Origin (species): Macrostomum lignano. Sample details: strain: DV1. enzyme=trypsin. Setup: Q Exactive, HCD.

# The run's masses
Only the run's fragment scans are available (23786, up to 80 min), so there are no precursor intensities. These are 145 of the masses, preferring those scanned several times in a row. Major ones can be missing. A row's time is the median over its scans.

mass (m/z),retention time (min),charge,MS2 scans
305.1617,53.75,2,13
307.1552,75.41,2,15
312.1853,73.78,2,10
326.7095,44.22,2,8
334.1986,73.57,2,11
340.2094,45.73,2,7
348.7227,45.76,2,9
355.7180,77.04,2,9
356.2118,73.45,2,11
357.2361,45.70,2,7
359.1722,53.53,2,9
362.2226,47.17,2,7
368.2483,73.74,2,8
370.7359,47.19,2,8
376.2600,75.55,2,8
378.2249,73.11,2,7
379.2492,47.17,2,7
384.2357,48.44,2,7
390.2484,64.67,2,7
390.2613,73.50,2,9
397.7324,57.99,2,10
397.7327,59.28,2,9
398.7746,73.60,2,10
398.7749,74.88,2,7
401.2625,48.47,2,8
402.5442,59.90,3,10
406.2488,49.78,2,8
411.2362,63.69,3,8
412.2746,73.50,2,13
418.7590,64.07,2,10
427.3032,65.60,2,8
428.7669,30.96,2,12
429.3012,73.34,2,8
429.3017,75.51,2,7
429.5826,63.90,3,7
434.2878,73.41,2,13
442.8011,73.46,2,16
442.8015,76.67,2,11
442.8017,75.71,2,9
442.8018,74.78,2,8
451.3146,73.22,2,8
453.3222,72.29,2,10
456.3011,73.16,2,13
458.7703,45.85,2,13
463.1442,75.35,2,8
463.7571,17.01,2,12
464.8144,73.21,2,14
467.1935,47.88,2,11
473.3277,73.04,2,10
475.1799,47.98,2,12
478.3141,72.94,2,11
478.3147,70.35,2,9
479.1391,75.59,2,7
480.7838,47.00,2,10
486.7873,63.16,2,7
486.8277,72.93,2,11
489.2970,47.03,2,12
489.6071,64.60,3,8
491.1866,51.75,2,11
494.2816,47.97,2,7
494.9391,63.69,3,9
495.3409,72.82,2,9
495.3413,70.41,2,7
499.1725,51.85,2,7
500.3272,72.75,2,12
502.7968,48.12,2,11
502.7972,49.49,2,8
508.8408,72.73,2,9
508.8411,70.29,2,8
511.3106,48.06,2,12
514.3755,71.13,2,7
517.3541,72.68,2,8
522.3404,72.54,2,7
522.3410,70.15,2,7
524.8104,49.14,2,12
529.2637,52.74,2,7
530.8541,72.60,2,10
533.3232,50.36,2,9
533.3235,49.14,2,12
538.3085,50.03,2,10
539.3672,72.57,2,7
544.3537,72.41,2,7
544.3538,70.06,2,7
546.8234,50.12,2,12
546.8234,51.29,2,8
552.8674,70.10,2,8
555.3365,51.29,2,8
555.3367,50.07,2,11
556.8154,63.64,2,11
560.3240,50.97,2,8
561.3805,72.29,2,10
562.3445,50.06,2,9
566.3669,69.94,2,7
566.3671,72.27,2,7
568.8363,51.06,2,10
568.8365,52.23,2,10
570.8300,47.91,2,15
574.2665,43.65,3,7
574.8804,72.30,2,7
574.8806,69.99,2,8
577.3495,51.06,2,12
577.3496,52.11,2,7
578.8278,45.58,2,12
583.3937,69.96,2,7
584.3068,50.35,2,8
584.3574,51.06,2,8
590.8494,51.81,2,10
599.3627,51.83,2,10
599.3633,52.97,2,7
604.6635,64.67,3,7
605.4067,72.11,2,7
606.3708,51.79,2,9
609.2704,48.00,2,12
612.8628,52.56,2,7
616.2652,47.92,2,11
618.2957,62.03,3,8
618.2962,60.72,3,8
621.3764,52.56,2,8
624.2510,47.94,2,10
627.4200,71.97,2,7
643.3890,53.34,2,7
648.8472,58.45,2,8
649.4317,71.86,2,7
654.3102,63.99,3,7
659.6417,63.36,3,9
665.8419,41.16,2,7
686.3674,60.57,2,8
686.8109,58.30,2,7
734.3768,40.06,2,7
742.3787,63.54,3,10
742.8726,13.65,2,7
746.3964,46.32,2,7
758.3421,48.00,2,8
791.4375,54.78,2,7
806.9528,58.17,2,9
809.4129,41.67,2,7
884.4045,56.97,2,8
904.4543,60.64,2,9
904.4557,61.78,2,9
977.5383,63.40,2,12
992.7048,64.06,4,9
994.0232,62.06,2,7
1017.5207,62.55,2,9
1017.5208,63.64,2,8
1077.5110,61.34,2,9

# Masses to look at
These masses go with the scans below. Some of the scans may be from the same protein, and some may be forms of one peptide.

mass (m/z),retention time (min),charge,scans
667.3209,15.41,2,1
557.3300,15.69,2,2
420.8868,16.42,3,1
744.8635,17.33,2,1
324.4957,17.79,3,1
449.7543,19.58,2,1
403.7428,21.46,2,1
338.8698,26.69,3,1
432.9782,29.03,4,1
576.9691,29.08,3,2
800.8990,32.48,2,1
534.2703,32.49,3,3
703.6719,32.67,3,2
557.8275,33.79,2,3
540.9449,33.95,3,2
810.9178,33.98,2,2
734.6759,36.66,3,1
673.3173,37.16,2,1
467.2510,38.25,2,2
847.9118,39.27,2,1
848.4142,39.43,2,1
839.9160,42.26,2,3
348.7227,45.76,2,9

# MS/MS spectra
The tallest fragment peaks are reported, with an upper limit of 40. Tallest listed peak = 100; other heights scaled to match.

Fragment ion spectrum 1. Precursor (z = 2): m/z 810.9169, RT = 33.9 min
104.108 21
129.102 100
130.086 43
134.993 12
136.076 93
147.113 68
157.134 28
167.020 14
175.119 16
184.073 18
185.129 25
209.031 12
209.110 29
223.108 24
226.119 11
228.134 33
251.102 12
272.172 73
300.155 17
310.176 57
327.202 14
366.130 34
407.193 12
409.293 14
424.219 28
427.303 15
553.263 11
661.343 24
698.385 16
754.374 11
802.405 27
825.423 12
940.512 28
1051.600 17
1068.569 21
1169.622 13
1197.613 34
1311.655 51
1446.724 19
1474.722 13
Assignments:
129.102	y1-H2O+
130.086	y1-NH3+
136.076	immonium Y
147.113	y1+
157.134	a2+
185.129	b2+
300.155	b3+
310.176	y2+
407.193	y3-NH3+
424.219	y3+
553.263	y4+
661.343	y10++
698.385	b6+
754.374	y12++
802.405	precursor-NH3++
940.512	b8+
1068.569	b9+
1169.622	a10+
1197.613	b10+
1311.655	b11+
1446.724	a12+
1474.722	b12+
ID: LADELRLEQENYK
Estimated confidence: 0.99
From: Uncharacterized protein (BOX15_Mlig010720g2, A0A267EM05)

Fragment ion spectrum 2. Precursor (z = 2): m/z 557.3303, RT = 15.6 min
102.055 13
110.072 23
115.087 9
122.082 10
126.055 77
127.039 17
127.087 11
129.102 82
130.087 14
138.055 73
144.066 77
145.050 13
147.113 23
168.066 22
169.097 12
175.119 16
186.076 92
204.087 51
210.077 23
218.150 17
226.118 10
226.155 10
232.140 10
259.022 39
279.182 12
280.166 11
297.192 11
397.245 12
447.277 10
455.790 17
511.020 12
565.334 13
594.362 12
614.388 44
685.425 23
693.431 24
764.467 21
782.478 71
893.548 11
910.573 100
Assignments:
129.102	y1-H2O+
130.087	y1-NH3+
138.055	HexNAc fragment oxonium
144.066	HexNAc fragment oxonium
147.113	y1+
168.066	HexNAc-2H2O oxonium
169.097	int. PA
186.076	HexNAc-H2O oxonium
204.087	HexNAc oxonium
218.150	y2+
226.155	b2+
279.182	b3-H2O+
280.166	b3-NH3+
297.192	b3+
397.245	int. PTVV
455.790	Y0++
565.334	int. PAPTVV
594.362	b6+
614.388	y6+
685.425	y7+
693.431	b7+
764.467	b8+
782.478	y8+
910.573	Y0+
ID: KPAPT[Glycan:O-HexNAc1]VVAK
Estimated confidence: 0.90
From: Calmodulin (A0A1I8FUU4)

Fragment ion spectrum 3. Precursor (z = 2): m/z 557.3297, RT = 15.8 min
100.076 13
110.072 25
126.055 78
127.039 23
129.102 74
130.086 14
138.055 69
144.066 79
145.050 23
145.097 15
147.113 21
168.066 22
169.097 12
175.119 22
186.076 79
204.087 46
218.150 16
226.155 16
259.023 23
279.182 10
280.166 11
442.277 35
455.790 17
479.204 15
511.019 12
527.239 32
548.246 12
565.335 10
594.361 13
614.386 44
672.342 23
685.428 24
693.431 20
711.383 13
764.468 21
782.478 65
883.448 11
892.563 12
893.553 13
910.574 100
Assignments:
129.102	y1-H2O+
130.086	y1-NH3+
138.055	HexNAc fragment oxonium
144.066	HexNAc fragment oxonium
147.113	y1+
168.066	HexNAc-2H2O oxonium
169.097	int. PA
186.076	HexNAc-H2O oxonium
204.087	HexNAc oxonium
218.150	y2+
226.155	b2+
279.182	b3-H2O+
280.166	b3-NH3+
455.790	Y0++
565.335	int. PAPTVV
594.361	b6+
614.386	y6+
685.428	y7+
693.431	b7+
764.468	b8+
782.478	y8+
910.574	Y0+
ID: KPAPT[Glycan:O-HexNAc1]VVAK
Estimated confidence: 0.90
From: Calmodulin (A0A1I8FUU4)

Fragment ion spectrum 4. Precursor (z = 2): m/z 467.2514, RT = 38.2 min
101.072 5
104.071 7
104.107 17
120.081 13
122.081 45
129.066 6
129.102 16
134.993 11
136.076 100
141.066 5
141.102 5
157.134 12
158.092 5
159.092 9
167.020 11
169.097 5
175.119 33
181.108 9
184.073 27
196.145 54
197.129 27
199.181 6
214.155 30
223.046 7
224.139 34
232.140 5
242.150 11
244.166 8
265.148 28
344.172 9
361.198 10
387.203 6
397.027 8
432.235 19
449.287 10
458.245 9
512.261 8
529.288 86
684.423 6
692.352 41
Assignments:
101.072	a1+
136.076	immonium Y
141.102	int. PA-CO
158.092	y1-NH3+
159.092	immonium W
169.097	int. PA
175.119	y1+
214.155	a2+
224.139	b2-H2O+
242.150	b2+
265.148	y4++
344.172	y2-NH3+
361.198	y2+
387.203	b3-H2O+
432.235	y3+
458.245	precursor-H2O++
512.261	y4-NH3+
529.288	y4+
692.352	y5+
ID: QLYPAWR
Estimated confidence: 0.99
From: Uncharacterized protein (BOX15_Mlig022516g2, A0A267F2H9)

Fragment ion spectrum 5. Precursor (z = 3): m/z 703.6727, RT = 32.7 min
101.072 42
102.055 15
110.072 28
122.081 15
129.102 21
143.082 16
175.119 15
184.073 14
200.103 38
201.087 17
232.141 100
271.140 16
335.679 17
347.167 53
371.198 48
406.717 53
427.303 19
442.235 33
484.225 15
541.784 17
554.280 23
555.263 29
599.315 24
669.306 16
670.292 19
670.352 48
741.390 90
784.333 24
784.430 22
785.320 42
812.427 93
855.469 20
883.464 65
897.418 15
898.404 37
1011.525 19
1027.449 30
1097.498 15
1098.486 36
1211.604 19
Assignments:
101.072	immonium Q
102.055	immonium E
110.072	immonium H
143.082	int. AA
175.119	y1+
200.103	int. AQ
201.087	int. EA
232.141	y2+
271.140	int. AAQ
335.679	b6++
347.167	y3+
371.198	b7++
406.717	b8++
442.235	b9++
484.225	y4+
541.784	b11++
555.263	y5+
599.315	b5+
670.292	y6+
670.352	b6+
741.390	b7+
784.430	a8+
785.320	y7+
812.427	b8+
855.469	a9+
883.464	b9+
898.404	y8+
1011.525	b10+
1027.449	y9+
1098.486	y10+
1211.604	b12+
ID: RLEAEAAAAQAEIDDAHN[Deamidated]GR
Estimated confidence: 0.99
From: Uncharacterized protein (BOX15_Mlig010720g2, A0A267EM05)

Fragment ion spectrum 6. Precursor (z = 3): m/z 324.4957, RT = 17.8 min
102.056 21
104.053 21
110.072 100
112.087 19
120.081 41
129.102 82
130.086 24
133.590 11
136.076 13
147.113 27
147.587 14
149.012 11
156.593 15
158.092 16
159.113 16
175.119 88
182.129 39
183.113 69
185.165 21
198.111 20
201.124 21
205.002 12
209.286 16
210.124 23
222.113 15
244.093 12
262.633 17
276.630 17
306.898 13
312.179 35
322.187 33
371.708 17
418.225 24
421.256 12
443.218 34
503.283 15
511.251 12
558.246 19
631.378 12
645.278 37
Assignments:
104.053	immonium M
110.072	immonium H
112.087	immonium R-NH3
156.593	y2++
158.092	y1-NH3+
175.119	y1+
210.124	b2-H2O+
222.113	y3++
312.179	y2+
443.218	y3+
511.251	b5-H2O+
558.246	y4+
645.278	y5+
ID: QVVSDMHR
Estimated confidence: 0.99
From: Calmodulin (A0A1I8FUU4)

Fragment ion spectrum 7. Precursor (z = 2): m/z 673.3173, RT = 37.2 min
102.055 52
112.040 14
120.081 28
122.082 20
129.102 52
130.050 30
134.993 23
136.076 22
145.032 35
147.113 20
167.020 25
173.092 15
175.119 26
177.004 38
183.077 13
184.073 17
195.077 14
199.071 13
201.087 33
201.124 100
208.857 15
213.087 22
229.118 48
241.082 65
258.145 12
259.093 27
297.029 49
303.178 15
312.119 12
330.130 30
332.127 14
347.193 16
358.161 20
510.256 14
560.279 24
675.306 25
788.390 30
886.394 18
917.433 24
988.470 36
Assignments:
102.055	immonium E
175.119	y1+
201.124	a2+
229.118	b2+
303.178	y2+
312.119	int. EAE-H2O
330.130	int. EAE
358.161	b3+
560.279	y4+
675.306	y5+
788.390	y6+
917.433	y7+
988.470	y8+
ID: DLEAELDQEQR
Estimated confidence: 0.99
From: Uncharacterized protein (BOX15_Mlig010720g2, A0A267EM05)

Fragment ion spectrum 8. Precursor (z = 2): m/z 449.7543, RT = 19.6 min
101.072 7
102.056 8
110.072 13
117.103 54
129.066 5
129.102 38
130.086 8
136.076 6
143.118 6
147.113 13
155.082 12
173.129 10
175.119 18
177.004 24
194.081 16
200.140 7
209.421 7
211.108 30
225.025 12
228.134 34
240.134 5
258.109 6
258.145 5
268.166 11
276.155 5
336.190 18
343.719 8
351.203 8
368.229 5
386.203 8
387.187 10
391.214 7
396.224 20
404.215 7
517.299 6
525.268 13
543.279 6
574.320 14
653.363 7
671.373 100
Assignments:
101.072	immonium Q
102.056	immonium E
129.102	y1-H2O+
130.086	y1-NH3+
147.113	y1+
155.082	int. PG
200.140	a2+
211.108	b2-NH3+
228.134	b2+
258.109	int. QE
258.145	y2-H2O+
268.166	int. PGL
276.155	y2+
336.190	y6++
386.203	y3-H2O+
387.187	y3-NH3+
391.214	y7-H2O++
396.224	int. QPGL
404.215	y3+
517.299	y4+
525.268	int. PGLQE
574.320	y5+
653.363	y6-H2O+
671.373	y6+
ID: VQPGLQEK
Estimated confidence: 0.99
From: Prefoldin subunit 5 (BOX15_Mlig032548g1, A0A267FW93)

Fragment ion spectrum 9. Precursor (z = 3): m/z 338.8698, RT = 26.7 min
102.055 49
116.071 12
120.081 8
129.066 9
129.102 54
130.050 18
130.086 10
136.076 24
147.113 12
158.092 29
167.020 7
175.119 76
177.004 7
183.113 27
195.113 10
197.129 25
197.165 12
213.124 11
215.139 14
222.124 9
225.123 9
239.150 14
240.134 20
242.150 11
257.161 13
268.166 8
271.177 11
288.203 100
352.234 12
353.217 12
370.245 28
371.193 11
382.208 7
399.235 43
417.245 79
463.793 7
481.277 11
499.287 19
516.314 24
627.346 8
Assignments:
102.055	immonium E
120.081	b2-H2O++
158.092	y1-NH3+
175.119	y1+
239.150	b2-H2O+
240.134	b2-NH3+
242.150	int. QL
257.161	b2+
271.177	y2-NH3+
288.203	y2+
352.234	b3-H2O+
353.217	b3-NH3+
370.245	b3+
371.193	int. QLE
399.235	y3-H2O+
417.245	y3+
481.277	b4-H2O+
499.287	b4+
516.314	y4+
627.346	y5-H2O+
ID: KQLEVEIR
Estimated confidence: 0.99
From: Uncharacterized protein (BOX15_Mlig010720g2, A0A267EM05)

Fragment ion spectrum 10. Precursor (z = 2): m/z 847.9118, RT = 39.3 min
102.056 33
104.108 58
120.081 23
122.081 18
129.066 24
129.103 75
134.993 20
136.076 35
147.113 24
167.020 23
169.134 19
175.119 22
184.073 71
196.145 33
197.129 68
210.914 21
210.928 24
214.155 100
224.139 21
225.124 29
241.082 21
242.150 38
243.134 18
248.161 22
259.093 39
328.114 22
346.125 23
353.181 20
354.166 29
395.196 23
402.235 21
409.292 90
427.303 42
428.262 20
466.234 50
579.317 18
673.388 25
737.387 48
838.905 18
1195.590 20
Assignments:
102.056	immonium E
129.103	y1-H2O+
147.113	y1+
214.155	a2+
224.139	b2-H2O+
225.124	b2-NH3+
242.150	b2+
248.161	y2+
328.114	int. EES-H2O
346.125	int. EES
353.181	b3-H2O+
354.166	b3-NH3+
395.196	y3+
402.235	y4-CH4SO+
466.234	y4+
579.317	y5+
673.388	y7-CH4SO+
737.387	y7+
838.905	precursor-H2O++
1195.590	y11+
ID: QIEESEEISAIAM[Oxidation]TK
Estimated confidence: 0.99
From: Uncharacterized protein (BOX15_Mlig010720g2, A0A267EM05)

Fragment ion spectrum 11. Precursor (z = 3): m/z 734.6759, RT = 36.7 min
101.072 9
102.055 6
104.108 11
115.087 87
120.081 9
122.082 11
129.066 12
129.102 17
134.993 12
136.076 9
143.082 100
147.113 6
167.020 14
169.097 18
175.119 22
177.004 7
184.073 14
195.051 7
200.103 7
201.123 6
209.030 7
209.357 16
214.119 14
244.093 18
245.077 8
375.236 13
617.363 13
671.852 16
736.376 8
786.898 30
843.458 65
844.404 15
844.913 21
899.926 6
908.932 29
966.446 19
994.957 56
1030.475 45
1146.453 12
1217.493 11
Assignments:
101.072	int. AG-CO
102.055	immonium E
115.087	a2+
129.066	int. AG
143.082	b2+
175.119	y1+
200.103	int. AAG
201.123	int. SI
214.119	b3+
244.093	int. AGD
245.077	int. DE
375.236	y3+
617.363	y5+
671.852	y11++
736.376	y12++
786.898	y13++
843.458	y7+
844.404	y14++
844.913	y14++ isotope
899.926	y15-H2O++
908.932	y15++
966.446	y16++
994.957	y17++
1030.475	y18++
ID: AAAGDEDTELRDDPELESIR
Estimated confidence: 0.99
From: RRM domain-containing protein (A0A1I8G7L0)

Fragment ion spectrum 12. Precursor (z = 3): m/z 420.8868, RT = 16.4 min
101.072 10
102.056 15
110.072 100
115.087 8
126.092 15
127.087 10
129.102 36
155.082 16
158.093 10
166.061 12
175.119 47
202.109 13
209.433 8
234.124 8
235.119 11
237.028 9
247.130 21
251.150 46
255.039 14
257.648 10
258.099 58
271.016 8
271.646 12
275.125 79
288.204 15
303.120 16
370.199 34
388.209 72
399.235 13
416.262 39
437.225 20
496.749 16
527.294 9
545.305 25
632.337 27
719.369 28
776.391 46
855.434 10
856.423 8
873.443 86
Assignments:
101.072	immonium Q
102.056	immonium E
110.072	immonium H
127.087	int. PG-CO
155.082	int. PG
158.093	y1-NH3+
175.119	y1+
235.119	int. HP
247.130	int. HH-CO
251.150	b2+
271.646	b5++
275.125	int. HH
288.204	y2+
370.199	b3-H2O+
388.209	b3+
399.235	y3-NH3+
416.262	y3+
437.225	y8++
496.749	y9-H2O++
527.294	y4-H2O+
545.305	y4+
632.337	y5+
719.369	y6+
776.391	y7+
855.434	y8-H2O+
856.423	y8-NH3+
873.443	y8+
ID: IHHPGSSEQLR
Estimated confidence: 0.99
From: Calmodulin (A0A1I8FUU4)

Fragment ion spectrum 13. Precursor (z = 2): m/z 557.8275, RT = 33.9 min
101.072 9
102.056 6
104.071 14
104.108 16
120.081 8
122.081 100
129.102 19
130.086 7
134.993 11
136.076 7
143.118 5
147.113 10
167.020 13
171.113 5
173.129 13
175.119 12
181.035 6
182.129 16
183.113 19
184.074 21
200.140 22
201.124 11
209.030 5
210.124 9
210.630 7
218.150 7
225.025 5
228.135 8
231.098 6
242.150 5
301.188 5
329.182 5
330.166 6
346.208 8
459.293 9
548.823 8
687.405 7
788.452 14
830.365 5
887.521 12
Assignments:
101.072	a1+
102.056	immonium E
129.102	y1-H2O+
130.086	y1-NH3+
147.113	y1+
200.140	a2+
201.124	y2-NH3+
210.124	b2-H2O+
218.150	y2+
228.135	b2+
329.182	y3-NH3+
330.166	int. VTE
346.208	y3+
459.293	y4+
548.823	precursor-H2O++
687.405	y6+
788.452	y7+
887.521	y8+
ID: QVVTEVLQAK
Estimated confidence: 0.99
From: Prefoldin subunit 5 (BOX15_Mlig032548g1, A0A267FW93)

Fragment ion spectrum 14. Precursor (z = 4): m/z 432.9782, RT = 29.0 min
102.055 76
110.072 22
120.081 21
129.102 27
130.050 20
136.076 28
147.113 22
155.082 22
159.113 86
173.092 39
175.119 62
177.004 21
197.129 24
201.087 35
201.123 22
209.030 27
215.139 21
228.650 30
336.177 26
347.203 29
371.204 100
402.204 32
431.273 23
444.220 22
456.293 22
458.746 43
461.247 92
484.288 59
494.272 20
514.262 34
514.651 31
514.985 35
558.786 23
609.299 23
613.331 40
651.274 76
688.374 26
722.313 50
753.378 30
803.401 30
Assignments:
102.055	immonium E
120.081	b2-NH3++
129.102	y1-H2O+
147.113	y1+
336.177	y5-NH3++
371.204	b3+
402.204	y6++
431.273	y3+
456.293	a4+
458.746	y7++
484.288	b4+
514.262	y8-H2O++
558.786	y9++
613.331	b5+
688.374	y5+
803.401	y6+
ID: VRDLEAELDQEQRK
Estimated confidence: 0.99
From: Uncharacterized protein (BOX15_Mlig010720g2, A0A267EM05)

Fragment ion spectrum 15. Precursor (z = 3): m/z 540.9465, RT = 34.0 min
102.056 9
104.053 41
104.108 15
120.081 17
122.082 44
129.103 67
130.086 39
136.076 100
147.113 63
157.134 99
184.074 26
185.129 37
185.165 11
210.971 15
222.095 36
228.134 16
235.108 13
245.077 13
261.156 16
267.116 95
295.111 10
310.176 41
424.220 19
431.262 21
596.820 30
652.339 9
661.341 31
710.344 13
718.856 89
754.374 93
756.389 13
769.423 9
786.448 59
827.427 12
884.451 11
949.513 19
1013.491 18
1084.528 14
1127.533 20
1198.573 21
Same neutral mass as scan 1, at another charge and at about the same time. Recurring here: scan 1's b2+, y1+, y2+, y3+, y10++ and y12++.
Assignments:
102.056	immonium E
129.103	y1-H2O+
130.086	y1-NH3+
136.076	immonium Y
147.113	y1+
157.134	a2+
185.129	b2+
245.077	int. DE
310.176	y2+
424.220	y3+
596.820	y9++
652.339	y10-H2O++
661.341	y10++
710.344	y11-NH3++
718.856	y11++
754.374	y12++
ID: LADELRLEQENYK
Estimated confidence: 0.99
From: Uncharacterized protein (BOX15_Mlig010720g2, A0A267EM05)

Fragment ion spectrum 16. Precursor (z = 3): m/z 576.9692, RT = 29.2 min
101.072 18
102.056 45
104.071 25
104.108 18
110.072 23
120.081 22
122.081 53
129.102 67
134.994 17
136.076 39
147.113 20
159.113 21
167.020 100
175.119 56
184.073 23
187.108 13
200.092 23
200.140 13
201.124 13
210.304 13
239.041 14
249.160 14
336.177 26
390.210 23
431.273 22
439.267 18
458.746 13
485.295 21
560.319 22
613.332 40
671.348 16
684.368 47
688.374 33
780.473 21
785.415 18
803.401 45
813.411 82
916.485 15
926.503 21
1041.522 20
Same neutral mass as scan 14, in a different charge state and at about the same time. The peaks in common include that scan's b5+, y1+, y3+, y5+, y6+ and y7++.
Assignments:
101.072	immonium Q
102.056	immonium E
129.102	y1-H2O+
147.113	y1+
336.177	y5-NH3++
431.273	y3+
458.746	y7++
560.319	y4+
613.332	b5+
671.348	y5-NH3+
684.368	b6+
688.374	y5+
785.415	a7+
803.401	y6+
813.411	b7+
916.485	y7+
926.503	b8+
1041.522	b9+
ID: VRDLEAELDQEQRK
Estimated confidence: 0.99
From: Uncharacterized protein (BOX15_Mlig010720g2, A0A267EM05)

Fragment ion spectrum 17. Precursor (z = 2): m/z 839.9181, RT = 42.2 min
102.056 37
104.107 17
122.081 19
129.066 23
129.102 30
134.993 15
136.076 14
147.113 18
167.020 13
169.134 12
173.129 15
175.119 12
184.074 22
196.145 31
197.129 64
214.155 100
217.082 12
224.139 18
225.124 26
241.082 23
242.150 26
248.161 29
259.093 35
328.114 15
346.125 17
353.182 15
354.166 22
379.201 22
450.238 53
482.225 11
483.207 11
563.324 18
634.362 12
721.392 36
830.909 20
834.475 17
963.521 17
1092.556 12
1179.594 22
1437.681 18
Compared with scan 10, this peptide measures about 15.99 Da lighter. Recurring here: scan 10's b2+, y1+ and y2+. Moved by the same mass: that scan's y3+ to 379.201, y4+ to 450.238, y5+ to 563.324, y7+ to 721.392, y11+ to 1179.594.
Assignments:
102.056	immonium E
129.102	y1-H2O+
147.113	y1+
214.155	a2+
217.082	int. ES
224.139	b2-H2O+
225.124	b2-NH3+
241.082	int. EE-H2O
242.150	b2+
248.161	y2+
259.093	int. EE
328.114	int. EES-H2O
346.125	int. EES
353.182	b3-H2O+
354.166	b3-NH3+
379.201	y3+
450.238	y4+
482.225	b4-H2O+
483.207	b4-NH3+
563.324	y5+
634.362	y6+
721.392	y7+
830.909	precursor-H2O++
834.475	y8+
963.521	y9+
1092.556	y10+
1179.594	y11+
1437.681	y13+
ID: QIEESEEISAIAMTK
Estimated confidence: 0.99
From: Uncharacterized protein (BOX15_Mlig010720g2, A0A267EM05)

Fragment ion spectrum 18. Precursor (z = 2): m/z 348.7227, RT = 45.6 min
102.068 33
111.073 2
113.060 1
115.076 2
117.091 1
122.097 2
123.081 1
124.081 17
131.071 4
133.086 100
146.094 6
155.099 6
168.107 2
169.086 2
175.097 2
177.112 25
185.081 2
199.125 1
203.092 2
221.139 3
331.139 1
Assignments: none made
ID: no reliable match

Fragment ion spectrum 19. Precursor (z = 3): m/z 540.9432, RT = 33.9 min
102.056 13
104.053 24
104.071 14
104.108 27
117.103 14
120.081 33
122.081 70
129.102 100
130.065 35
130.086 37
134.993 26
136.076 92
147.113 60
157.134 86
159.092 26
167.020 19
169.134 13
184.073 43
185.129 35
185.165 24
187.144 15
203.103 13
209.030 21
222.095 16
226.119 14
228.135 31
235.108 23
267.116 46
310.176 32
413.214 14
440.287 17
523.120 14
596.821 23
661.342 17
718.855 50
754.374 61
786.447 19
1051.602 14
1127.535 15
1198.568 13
Same precursor as scan 15 and at about the same time. The peaks in common include scan 15's b2+, y1+, y2+, y9++, y10++, y11++ and y12++.
Assignments:
102.056	immonium E
129.102	y1-H2O+
130.086	y1-NH3+
136.076	immonium Y
147.113	y1+
157.134	a2+
185.129	b2+
310.176	y2+
596.821	y9++
661.342	y10++
718.855	y11++
754.374	y12++
ID: LADELRLEQENYK
Estimated confidence: 0.90
From: Uncharacterized protein (BOX15_Mlig010720g2, A0A267EM05)

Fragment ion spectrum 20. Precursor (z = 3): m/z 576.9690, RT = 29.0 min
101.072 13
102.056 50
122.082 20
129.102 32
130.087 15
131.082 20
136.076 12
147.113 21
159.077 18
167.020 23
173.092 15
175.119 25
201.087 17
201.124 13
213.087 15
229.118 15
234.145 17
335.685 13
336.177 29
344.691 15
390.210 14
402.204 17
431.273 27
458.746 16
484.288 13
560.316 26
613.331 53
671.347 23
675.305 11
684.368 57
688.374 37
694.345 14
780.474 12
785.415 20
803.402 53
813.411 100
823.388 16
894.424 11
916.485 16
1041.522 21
The same precursor as scan 16 and at about the same time. Shared peaks include that scan's b9+, y1+, y3+, y4+, y5+, y6+, y7+ and y7++.
Assignments:
101.072	immonium Q
102.056	immonium E
129.102	y1-H2O+
130.087	y1-NH3+
147.113	y1+
173.092	int. EA-CO
201.087	int. EA
201.124	int. DL-CO
229.118	int. DL
335.685	y5-H2O++
336.177	y5-NH3++
344.691	y5++
402.204	y6++
431.273	y3+
458.746	y7++
484.288	b4+
560.316	y4+
613.331	b5+
671.347	y5-NH3+
684.368	b6+
688.374	y5+
785.415	a7+
803.402	y6+
813.411	b7+
916.485	y7+
1041.522	b9+
ID: VRDLEAELDQEQRK
Estimated confidence: 0.99
From: Uncharacterized protein (BOX15_Mlig010720g2, A0A267EM05)

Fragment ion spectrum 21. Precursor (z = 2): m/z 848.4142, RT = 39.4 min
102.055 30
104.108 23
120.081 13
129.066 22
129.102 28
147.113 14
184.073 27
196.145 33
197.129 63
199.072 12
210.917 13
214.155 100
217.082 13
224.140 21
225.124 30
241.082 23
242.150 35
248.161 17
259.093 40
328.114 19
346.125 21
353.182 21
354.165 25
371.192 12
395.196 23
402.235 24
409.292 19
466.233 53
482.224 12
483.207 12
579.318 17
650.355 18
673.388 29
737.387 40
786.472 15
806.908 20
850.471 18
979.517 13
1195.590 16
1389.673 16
Assignments:
102.055	immonium E
129.102	y1-H2O+
147.113	y1+
199.072	int. ES-H2O
214.155	a2+
217.082	int. ES
224.140	b2-H2O+
225.124	b2-NH3+
241.082	int. EE-H2O
242.150	b2+
248.161	y2+
259.093	int. EE
328.114	int. EES-H2O
346.125	int. EES
353.182	b3-H2O+
354.165	b3-NH3+
371.192	b3+
395.196	y3+
402.235	y4-CH4SO+
466.233	y4+
482.224	b4-H2O+
483.207	b4-NH3+
579.318	y5+
650.355	y6+
673.388	y7-CH4SO+
737.387	y7+
786.472	y8-CH4SO+
850.471	y8+
979.517	y9+
1195.590	y11+
1389.673	y13-CH4SO+
ID: QIEESEEISAIAM[Oxidation]TK via the M+1 peak
Estimated confidence: 0.99
From: Uncharacterized protein (BOX15_Mlig010720g2, A0A267EM05)

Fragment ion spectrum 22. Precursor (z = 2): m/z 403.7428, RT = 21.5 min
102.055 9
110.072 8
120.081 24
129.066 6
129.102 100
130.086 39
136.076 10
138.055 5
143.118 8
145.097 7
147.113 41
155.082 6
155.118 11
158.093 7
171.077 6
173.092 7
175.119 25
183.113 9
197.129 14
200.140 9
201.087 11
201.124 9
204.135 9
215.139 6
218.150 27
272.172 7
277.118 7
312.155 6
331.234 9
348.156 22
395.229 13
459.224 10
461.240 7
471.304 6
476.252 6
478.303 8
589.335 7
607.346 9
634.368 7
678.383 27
Assignments:
102.055	immonium E
120.081	immonium F
129.102	y1-H2O+
130.086	y1-NH3+
147.113	y1+
173.092	int. AE-CO
183.113	b2-NH3+
200.140	b2+
201.087	int. AE
201.124	y2-NH3+
218.150	y2+
277.118	int. EF
312.155	b3-NH3+
331.234	y3+
348.156	int. AEF
395.229	precursor-NH3++
459.224	b4-NH3+
461.240	int. AEFL
476.252	b4+
478.303	y4+
589.335	b5+
607.346	y5+
678.383	y6+
ID: KAEFLAK
Estimated confidence: 0.99
From: Prefoldin subunit 5 (BOX15_Mlig032548g1, A0A267FW93)

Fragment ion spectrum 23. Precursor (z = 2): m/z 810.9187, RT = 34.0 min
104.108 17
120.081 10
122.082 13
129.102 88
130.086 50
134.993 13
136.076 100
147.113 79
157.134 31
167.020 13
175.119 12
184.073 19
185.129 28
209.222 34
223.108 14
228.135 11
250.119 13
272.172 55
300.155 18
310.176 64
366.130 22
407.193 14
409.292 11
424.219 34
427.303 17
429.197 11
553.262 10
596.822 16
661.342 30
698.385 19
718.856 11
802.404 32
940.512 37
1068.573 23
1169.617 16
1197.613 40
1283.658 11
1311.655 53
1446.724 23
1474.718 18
Same precursor as scan 1 and at about the same time. Shared peaks include scan 1's b10+, b11+, b12+, y1+, y2+, y3+, y4+ and y10++.
Assignments:
129.102	y1-H2O+
130.086	y1-NH3+
136.076	immonium Y
147.113	y1+
157.134	a2+
185.129	b2+
300.155	b3+
310.176	y2+
407.193	y3-NH3+
424.219	y3+
429.197	b4+
553.262	y4+
596.822	y9++
661.342	y10++
698.385	b6+
718.856	y11++
802.404	precursor-NH3++
940.512	b8+
1068.573	b9+
1169.617	a10+
1197.613	b10+
1283.658	a11+
1311.655	b11+
1446.724	a12+
1474.718	b12+
ID: LADELRLEQENYK
Estimated confidence: 0.99
From: Uncharacterized protein (BOX15_Mlig010720g2, A0A267EM05)

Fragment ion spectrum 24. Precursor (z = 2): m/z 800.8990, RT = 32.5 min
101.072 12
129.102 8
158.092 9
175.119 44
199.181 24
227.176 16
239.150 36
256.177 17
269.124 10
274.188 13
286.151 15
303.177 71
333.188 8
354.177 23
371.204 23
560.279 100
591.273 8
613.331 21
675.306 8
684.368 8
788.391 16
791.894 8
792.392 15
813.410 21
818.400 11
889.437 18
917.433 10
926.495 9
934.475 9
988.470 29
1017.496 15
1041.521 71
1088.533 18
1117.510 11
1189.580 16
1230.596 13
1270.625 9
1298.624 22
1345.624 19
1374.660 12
Relative to scan 14, the neutral mass is about 128.10 Da lighter. Recurring here: scan 14's b3+ and b5+. Shifted by that mass: that scan's y3+ to 303.177 (y2+ here), y5+ to 560.279 (y4+ here), y6+ to 675.306 (y5+ here).
Assignments:
101.072	immonium Q
158.092	y1-NH3+
175.119	y1+
239.150	b2-NH3+
256.177	b2+
286.151	y2-NH3+
303.177	y2+
354.177	b3-NH3+
371.204	b3+
560.279	y4+
613.331	b5+
675.306	y5+
684.368	b6+
788.391	y6+
791.894	precursor-H2O++
792.392	precursor-NH3++
813.410	b7+
917.433	y7+
926.495	b8+
988.470	y8+
1041.521	b9+
1117.510	y9+
1230.596	y10+
1270.625	a11+
1298.624	b11+
1345.624	y11+
ID: VRDLEAELDQEQR
Estimated confidence: 0.99
From: Uncharacterized protein (BOX15_Mlig010720g2, A0A267EM05)
Probable co-eluting peptide: ILGQTAQANLEETGR (2+, m/z 800.92): b2+ 227.176, y3+ 333.188, y5+ 591.273, y7+ 818.400, y8+ 889.437, y9+ 1017.496, y10+ 1088.533, y11+ 1189.580, y13+ 1374.660

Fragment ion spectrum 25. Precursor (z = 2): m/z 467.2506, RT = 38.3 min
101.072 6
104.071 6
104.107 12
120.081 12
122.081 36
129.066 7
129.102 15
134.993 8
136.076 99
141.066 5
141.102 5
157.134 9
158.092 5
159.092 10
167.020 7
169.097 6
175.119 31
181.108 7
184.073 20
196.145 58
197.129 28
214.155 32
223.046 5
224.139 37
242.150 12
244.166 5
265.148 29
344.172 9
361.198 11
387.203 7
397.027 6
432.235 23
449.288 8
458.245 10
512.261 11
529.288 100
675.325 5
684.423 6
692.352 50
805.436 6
The same precursor as scan 4 and at about the same time. Shared peaks include that scan's b2+, y1+, y2+, y3+, y4+, y4++ and y5+.
Assignments:
101.072	a1+
136.076	immonium Y
141.102	int. PA-CO
158.092	y1-NH3+
159.092	immonium W
169.097	int. PA
175.119	y1+
214.155	a2+
224.139	b2-H2O+
242.150	b2+
265.148	y4++
344.172	y2-NH3+
361.198	y2+
387.203	b3-H2O+
432.235	y3+
458.245	precursor-H2O++
512.261	y4-NH3+
529.288	y4+
675.325	y5-NH3+
692.352	y5+
805.436	y6+
ID: QLYPAWR
Estimated confidence: 0.99
From: Uncharacterized protein (BOX15_Mlig022516g2, A0A267F2H9)

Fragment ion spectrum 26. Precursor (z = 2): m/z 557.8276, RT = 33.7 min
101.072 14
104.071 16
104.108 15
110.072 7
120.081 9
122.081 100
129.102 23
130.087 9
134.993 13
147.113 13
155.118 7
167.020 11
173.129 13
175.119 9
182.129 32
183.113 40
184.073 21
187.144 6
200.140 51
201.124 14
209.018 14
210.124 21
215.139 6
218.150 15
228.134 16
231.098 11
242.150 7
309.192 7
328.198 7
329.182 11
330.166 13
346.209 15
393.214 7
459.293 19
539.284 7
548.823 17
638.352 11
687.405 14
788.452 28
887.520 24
Same precursor as scan 13 and at about the same time. Recurring here: scan 13's b2+, y1+, y2+, y3+, y4+, y6+, y7+ and y8+.
Assignments:
101.072	a1+
129.102	y1-H2O+
130.087	y1-NH3+
147.113	y1+
200.140	a2+
201.124	y2-NH3+
210.124	b2-H2O+
218.150	y2+
228.134	b2+
231.098	int. TE
242.150	int. LQ
309.192	b3-H2O+
328.198	y3-H2O+
329.182	y3-NH3+
330.166	int. VTE
346.209	y3+
459.293	y4+
539.284	b5-H2O+
548.823	precursor-H2O++
638.352	b6-H2O+
687.405	y6+
788.452	y7+
887.520	y8+
ID: QVVTEVLQAK
Estimated confidence: 0.99
From: Prefoldin subunit 5 (BOX15_Mlig032548g1, A0A267FW93)

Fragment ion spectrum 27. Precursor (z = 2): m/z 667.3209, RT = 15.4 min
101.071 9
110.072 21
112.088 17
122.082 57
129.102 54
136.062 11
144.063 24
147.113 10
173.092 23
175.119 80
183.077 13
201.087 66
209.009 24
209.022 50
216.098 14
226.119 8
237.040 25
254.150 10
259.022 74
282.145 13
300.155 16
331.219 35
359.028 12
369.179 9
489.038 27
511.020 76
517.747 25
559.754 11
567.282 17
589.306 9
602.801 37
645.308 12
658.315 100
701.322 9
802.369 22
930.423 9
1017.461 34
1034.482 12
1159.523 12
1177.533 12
Assignments:
101.071	immonium Q
112.088	immonium R-NH3
173.092	a2+
175.119	y1+
183.077	b2-H2O+
201.087	b2+
216.098	int. SQ
282.145	b3-H2O+
300.155	b3+
331.219	y2+
369.179	b4-H2O+
517.747	y8++
567.282	y9++
589.306	y4+
602.801	y10++
658.315	precursor-H2O++
701.322	y5-NH3+
802.369	y6-NH3+
930.423	y7-NH3+
1017.461	y8-NH3+
1034.482	y8+
1159.523	b10+
ID: EAVSQTEEERR
Estimated confidence: 0.99
From: Uncharacterized protein (BOX15_Mlig010720g2, A0A267EM05)

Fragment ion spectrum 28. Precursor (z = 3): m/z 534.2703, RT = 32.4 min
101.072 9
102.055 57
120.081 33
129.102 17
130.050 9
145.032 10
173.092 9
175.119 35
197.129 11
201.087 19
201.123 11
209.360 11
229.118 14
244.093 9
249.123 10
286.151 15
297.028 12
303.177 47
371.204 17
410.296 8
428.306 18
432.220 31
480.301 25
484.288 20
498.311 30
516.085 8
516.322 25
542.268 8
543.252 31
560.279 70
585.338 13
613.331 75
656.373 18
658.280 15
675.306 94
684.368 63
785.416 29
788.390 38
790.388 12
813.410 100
The same neutral mass as scan 24, in a different charge state and at about the same time. The peaks in common include that scan's b5+, b6+, b7+, y1+, y2+, y4+, y5+ and y6+.
Assignments:
101.072	immonium Q
102.055	immonium E
120.081	b2-NH3++
173.092	int. EA-CO
175.119	y1+
201.087	int. EA
201.123	int. DL-CO
229.118	int. DL
244.093	int. DQ
286.151	y2-NH3+
303.177	y2+
371.204	b3+
432.220	y3+
484.288	b4+
542.268	y4-H2O+
543.252	y4-NH3+
560.279	y4+
585.338	a5+
613.331	b5+
656.373	a6+
658.280	y5-NH3+
675.306	y5+
684.368	b6+
785.416	a7+
788.390	y6+
813.410	b7+
ID: VRDLEAELDQEQR
Estimated confidence: 0.99
From: Uncharacterized protein (BOX15_Mlig010720g2, A0A267EM05)

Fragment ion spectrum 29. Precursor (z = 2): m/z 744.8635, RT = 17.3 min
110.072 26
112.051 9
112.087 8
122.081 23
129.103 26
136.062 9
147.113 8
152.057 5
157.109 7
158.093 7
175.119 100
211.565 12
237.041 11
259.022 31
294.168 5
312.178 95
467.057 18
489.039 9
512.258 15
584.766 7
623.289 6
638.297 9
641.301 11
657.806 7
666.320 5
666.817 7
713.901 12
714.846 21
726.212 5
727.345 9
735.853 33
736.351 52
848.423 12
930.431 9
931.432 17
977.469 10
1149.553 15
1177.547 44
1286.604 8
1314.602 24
Assignments:
110.072	immonium H
112.087	immonium R-NH3
157.109	y1-H2O+
158.093	y1-NH3+
175.119	y1+
294.168	y2-H2O+
312.178	y2+
512.258	y4+
623.289	y5-H2O+
641.301	y5+
657.806	b11++
735.853	precursor-H2O++
736.351	precursor-NH3++
848.423	b7+
977.469	b8+
1149.553	a10+
1177.547	b10+
1286.604	a11+
1314.602	b11+
ID: KAQQQIEEAEHR and a sodium ion in place of a proton (+21.982 Da), position not fixed by the fragments
Estimated confidence: 0.40
From: Uncharacterized protein (BOX15_Mlig010720g2, A0A267EM05), if the peptide is right

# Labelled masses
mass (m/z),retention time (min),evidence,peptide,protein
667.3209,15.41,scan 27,EAVSQTEEERR,Uncharacterized protein (A0A267EM05)
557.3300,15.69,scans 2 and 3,KPAPT[Glycan:O-HexNAc1]VVAK,Calmodulin (A0A1I8FUU4)
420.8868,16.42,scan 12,IHHPGSSEQLR,Calmodulin (A0A1I8FUU4)
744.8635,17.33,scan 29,KAQQQIEEAEHR with a sodium ion in place of a proton (+21.982 Da); the site is not settled (only a guess),"Uncharacterized protein (A0A267EM05), if the peptide is right"
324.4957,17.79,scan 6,QVVSDMHR,Calmodulin (A0A1I8FUU4)
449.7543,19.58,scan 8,VQPGLQEK,Prefoldin subunit 5 (A0A267FW93)
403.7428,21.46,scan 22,KAEFLAK,Prefoldin subunit 5 (A0A267FW93)
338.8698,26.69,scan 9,KQLEVEIR,Uncharacterized protein (A0A267EM05)
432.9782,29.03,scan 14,VRDLEAELDQEQRK,Uncharacterized protein (A0A267EM05)
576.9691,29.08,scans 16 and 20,VRDLEAELDQEQRK,Uncharacterized protein (A0A267EM05)
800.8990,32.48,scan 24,VRDLEAELDQEQR,Uncharacterized protein (A0A267EM05)
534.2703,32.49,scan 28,VRDLEAELDQEQR,Uncharacterized protein (A0A267EM05)
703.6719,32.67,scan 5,RLEAEAAAAQAEIDDAHN[Deamidated]GR,Uncharacterized protein (A0A267EM05)
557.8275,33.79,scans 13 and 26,QVVTEVLQAK,Prefoldin subunit 5 (A0A267FW93)
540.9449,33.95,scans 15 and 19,LADELRLEQENYK,Uncharacterized protein (A0A267EM05)
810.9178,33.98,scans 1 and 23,LADELRLEQENYK,Uncharacterized protein (A0A267EM05)
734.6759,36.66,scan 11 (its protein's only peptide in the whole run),AAAGDEDTELRDDPELESIR,RRM domain-containing protein (A0A1I8G7L0) (rests on one peptide)
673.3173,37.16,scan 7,DLEAELDQEQR,Uncharacterized protein (A0A267EM05)
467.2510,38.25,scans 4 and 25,QLYPAWR,Uncharacterized protein (A0A267F2H9)
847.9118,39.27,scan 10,QIEESEEISAIAM[Oxidation]TK,Uncharacterized protein (A0A267EM05)
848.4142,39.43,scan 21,QIEESEEISAIAM[Oxidation]TK via the M+1 peak,Uncharacterized protein (A0A267EM05)
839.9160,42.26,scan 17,QIEESEEISAIAMTK,Uncharacterized protein (A0A267EM05)
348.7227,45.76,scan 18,"likely an ethoxylated polymer, one of a series 44.026 Da apart in neutral mass",-

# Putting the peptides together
- Scans 1, 5, 7, 9, 10, 14, 15, 16, 17, 19, 20, 21, 23, 24, 27 and 28: 8 peptides of Uncharacterized protein (BOX15_Mlig010720g2, A0A267EM05). These scans cover residues 673-692, 709-721, 728-735, 763-776, 793-803 and 825-839 of its 894 residues. Scan 29 may belong here too.
- Scans 2, 3, 6 and 12: 3 peptides of Calmodulin (A0A1I8FUU4). These scans cover residues 28-36, 174-181 and 234-244 of its 635 residues.
- Scans 8, 13, 22 and 26: 3 peptides of Prefoldin subunit 5 (BOX15_Mlig032548g1, A0A267FW93). These scans cover residues 106-112, 117-124 and 129-138 of its 160 residues.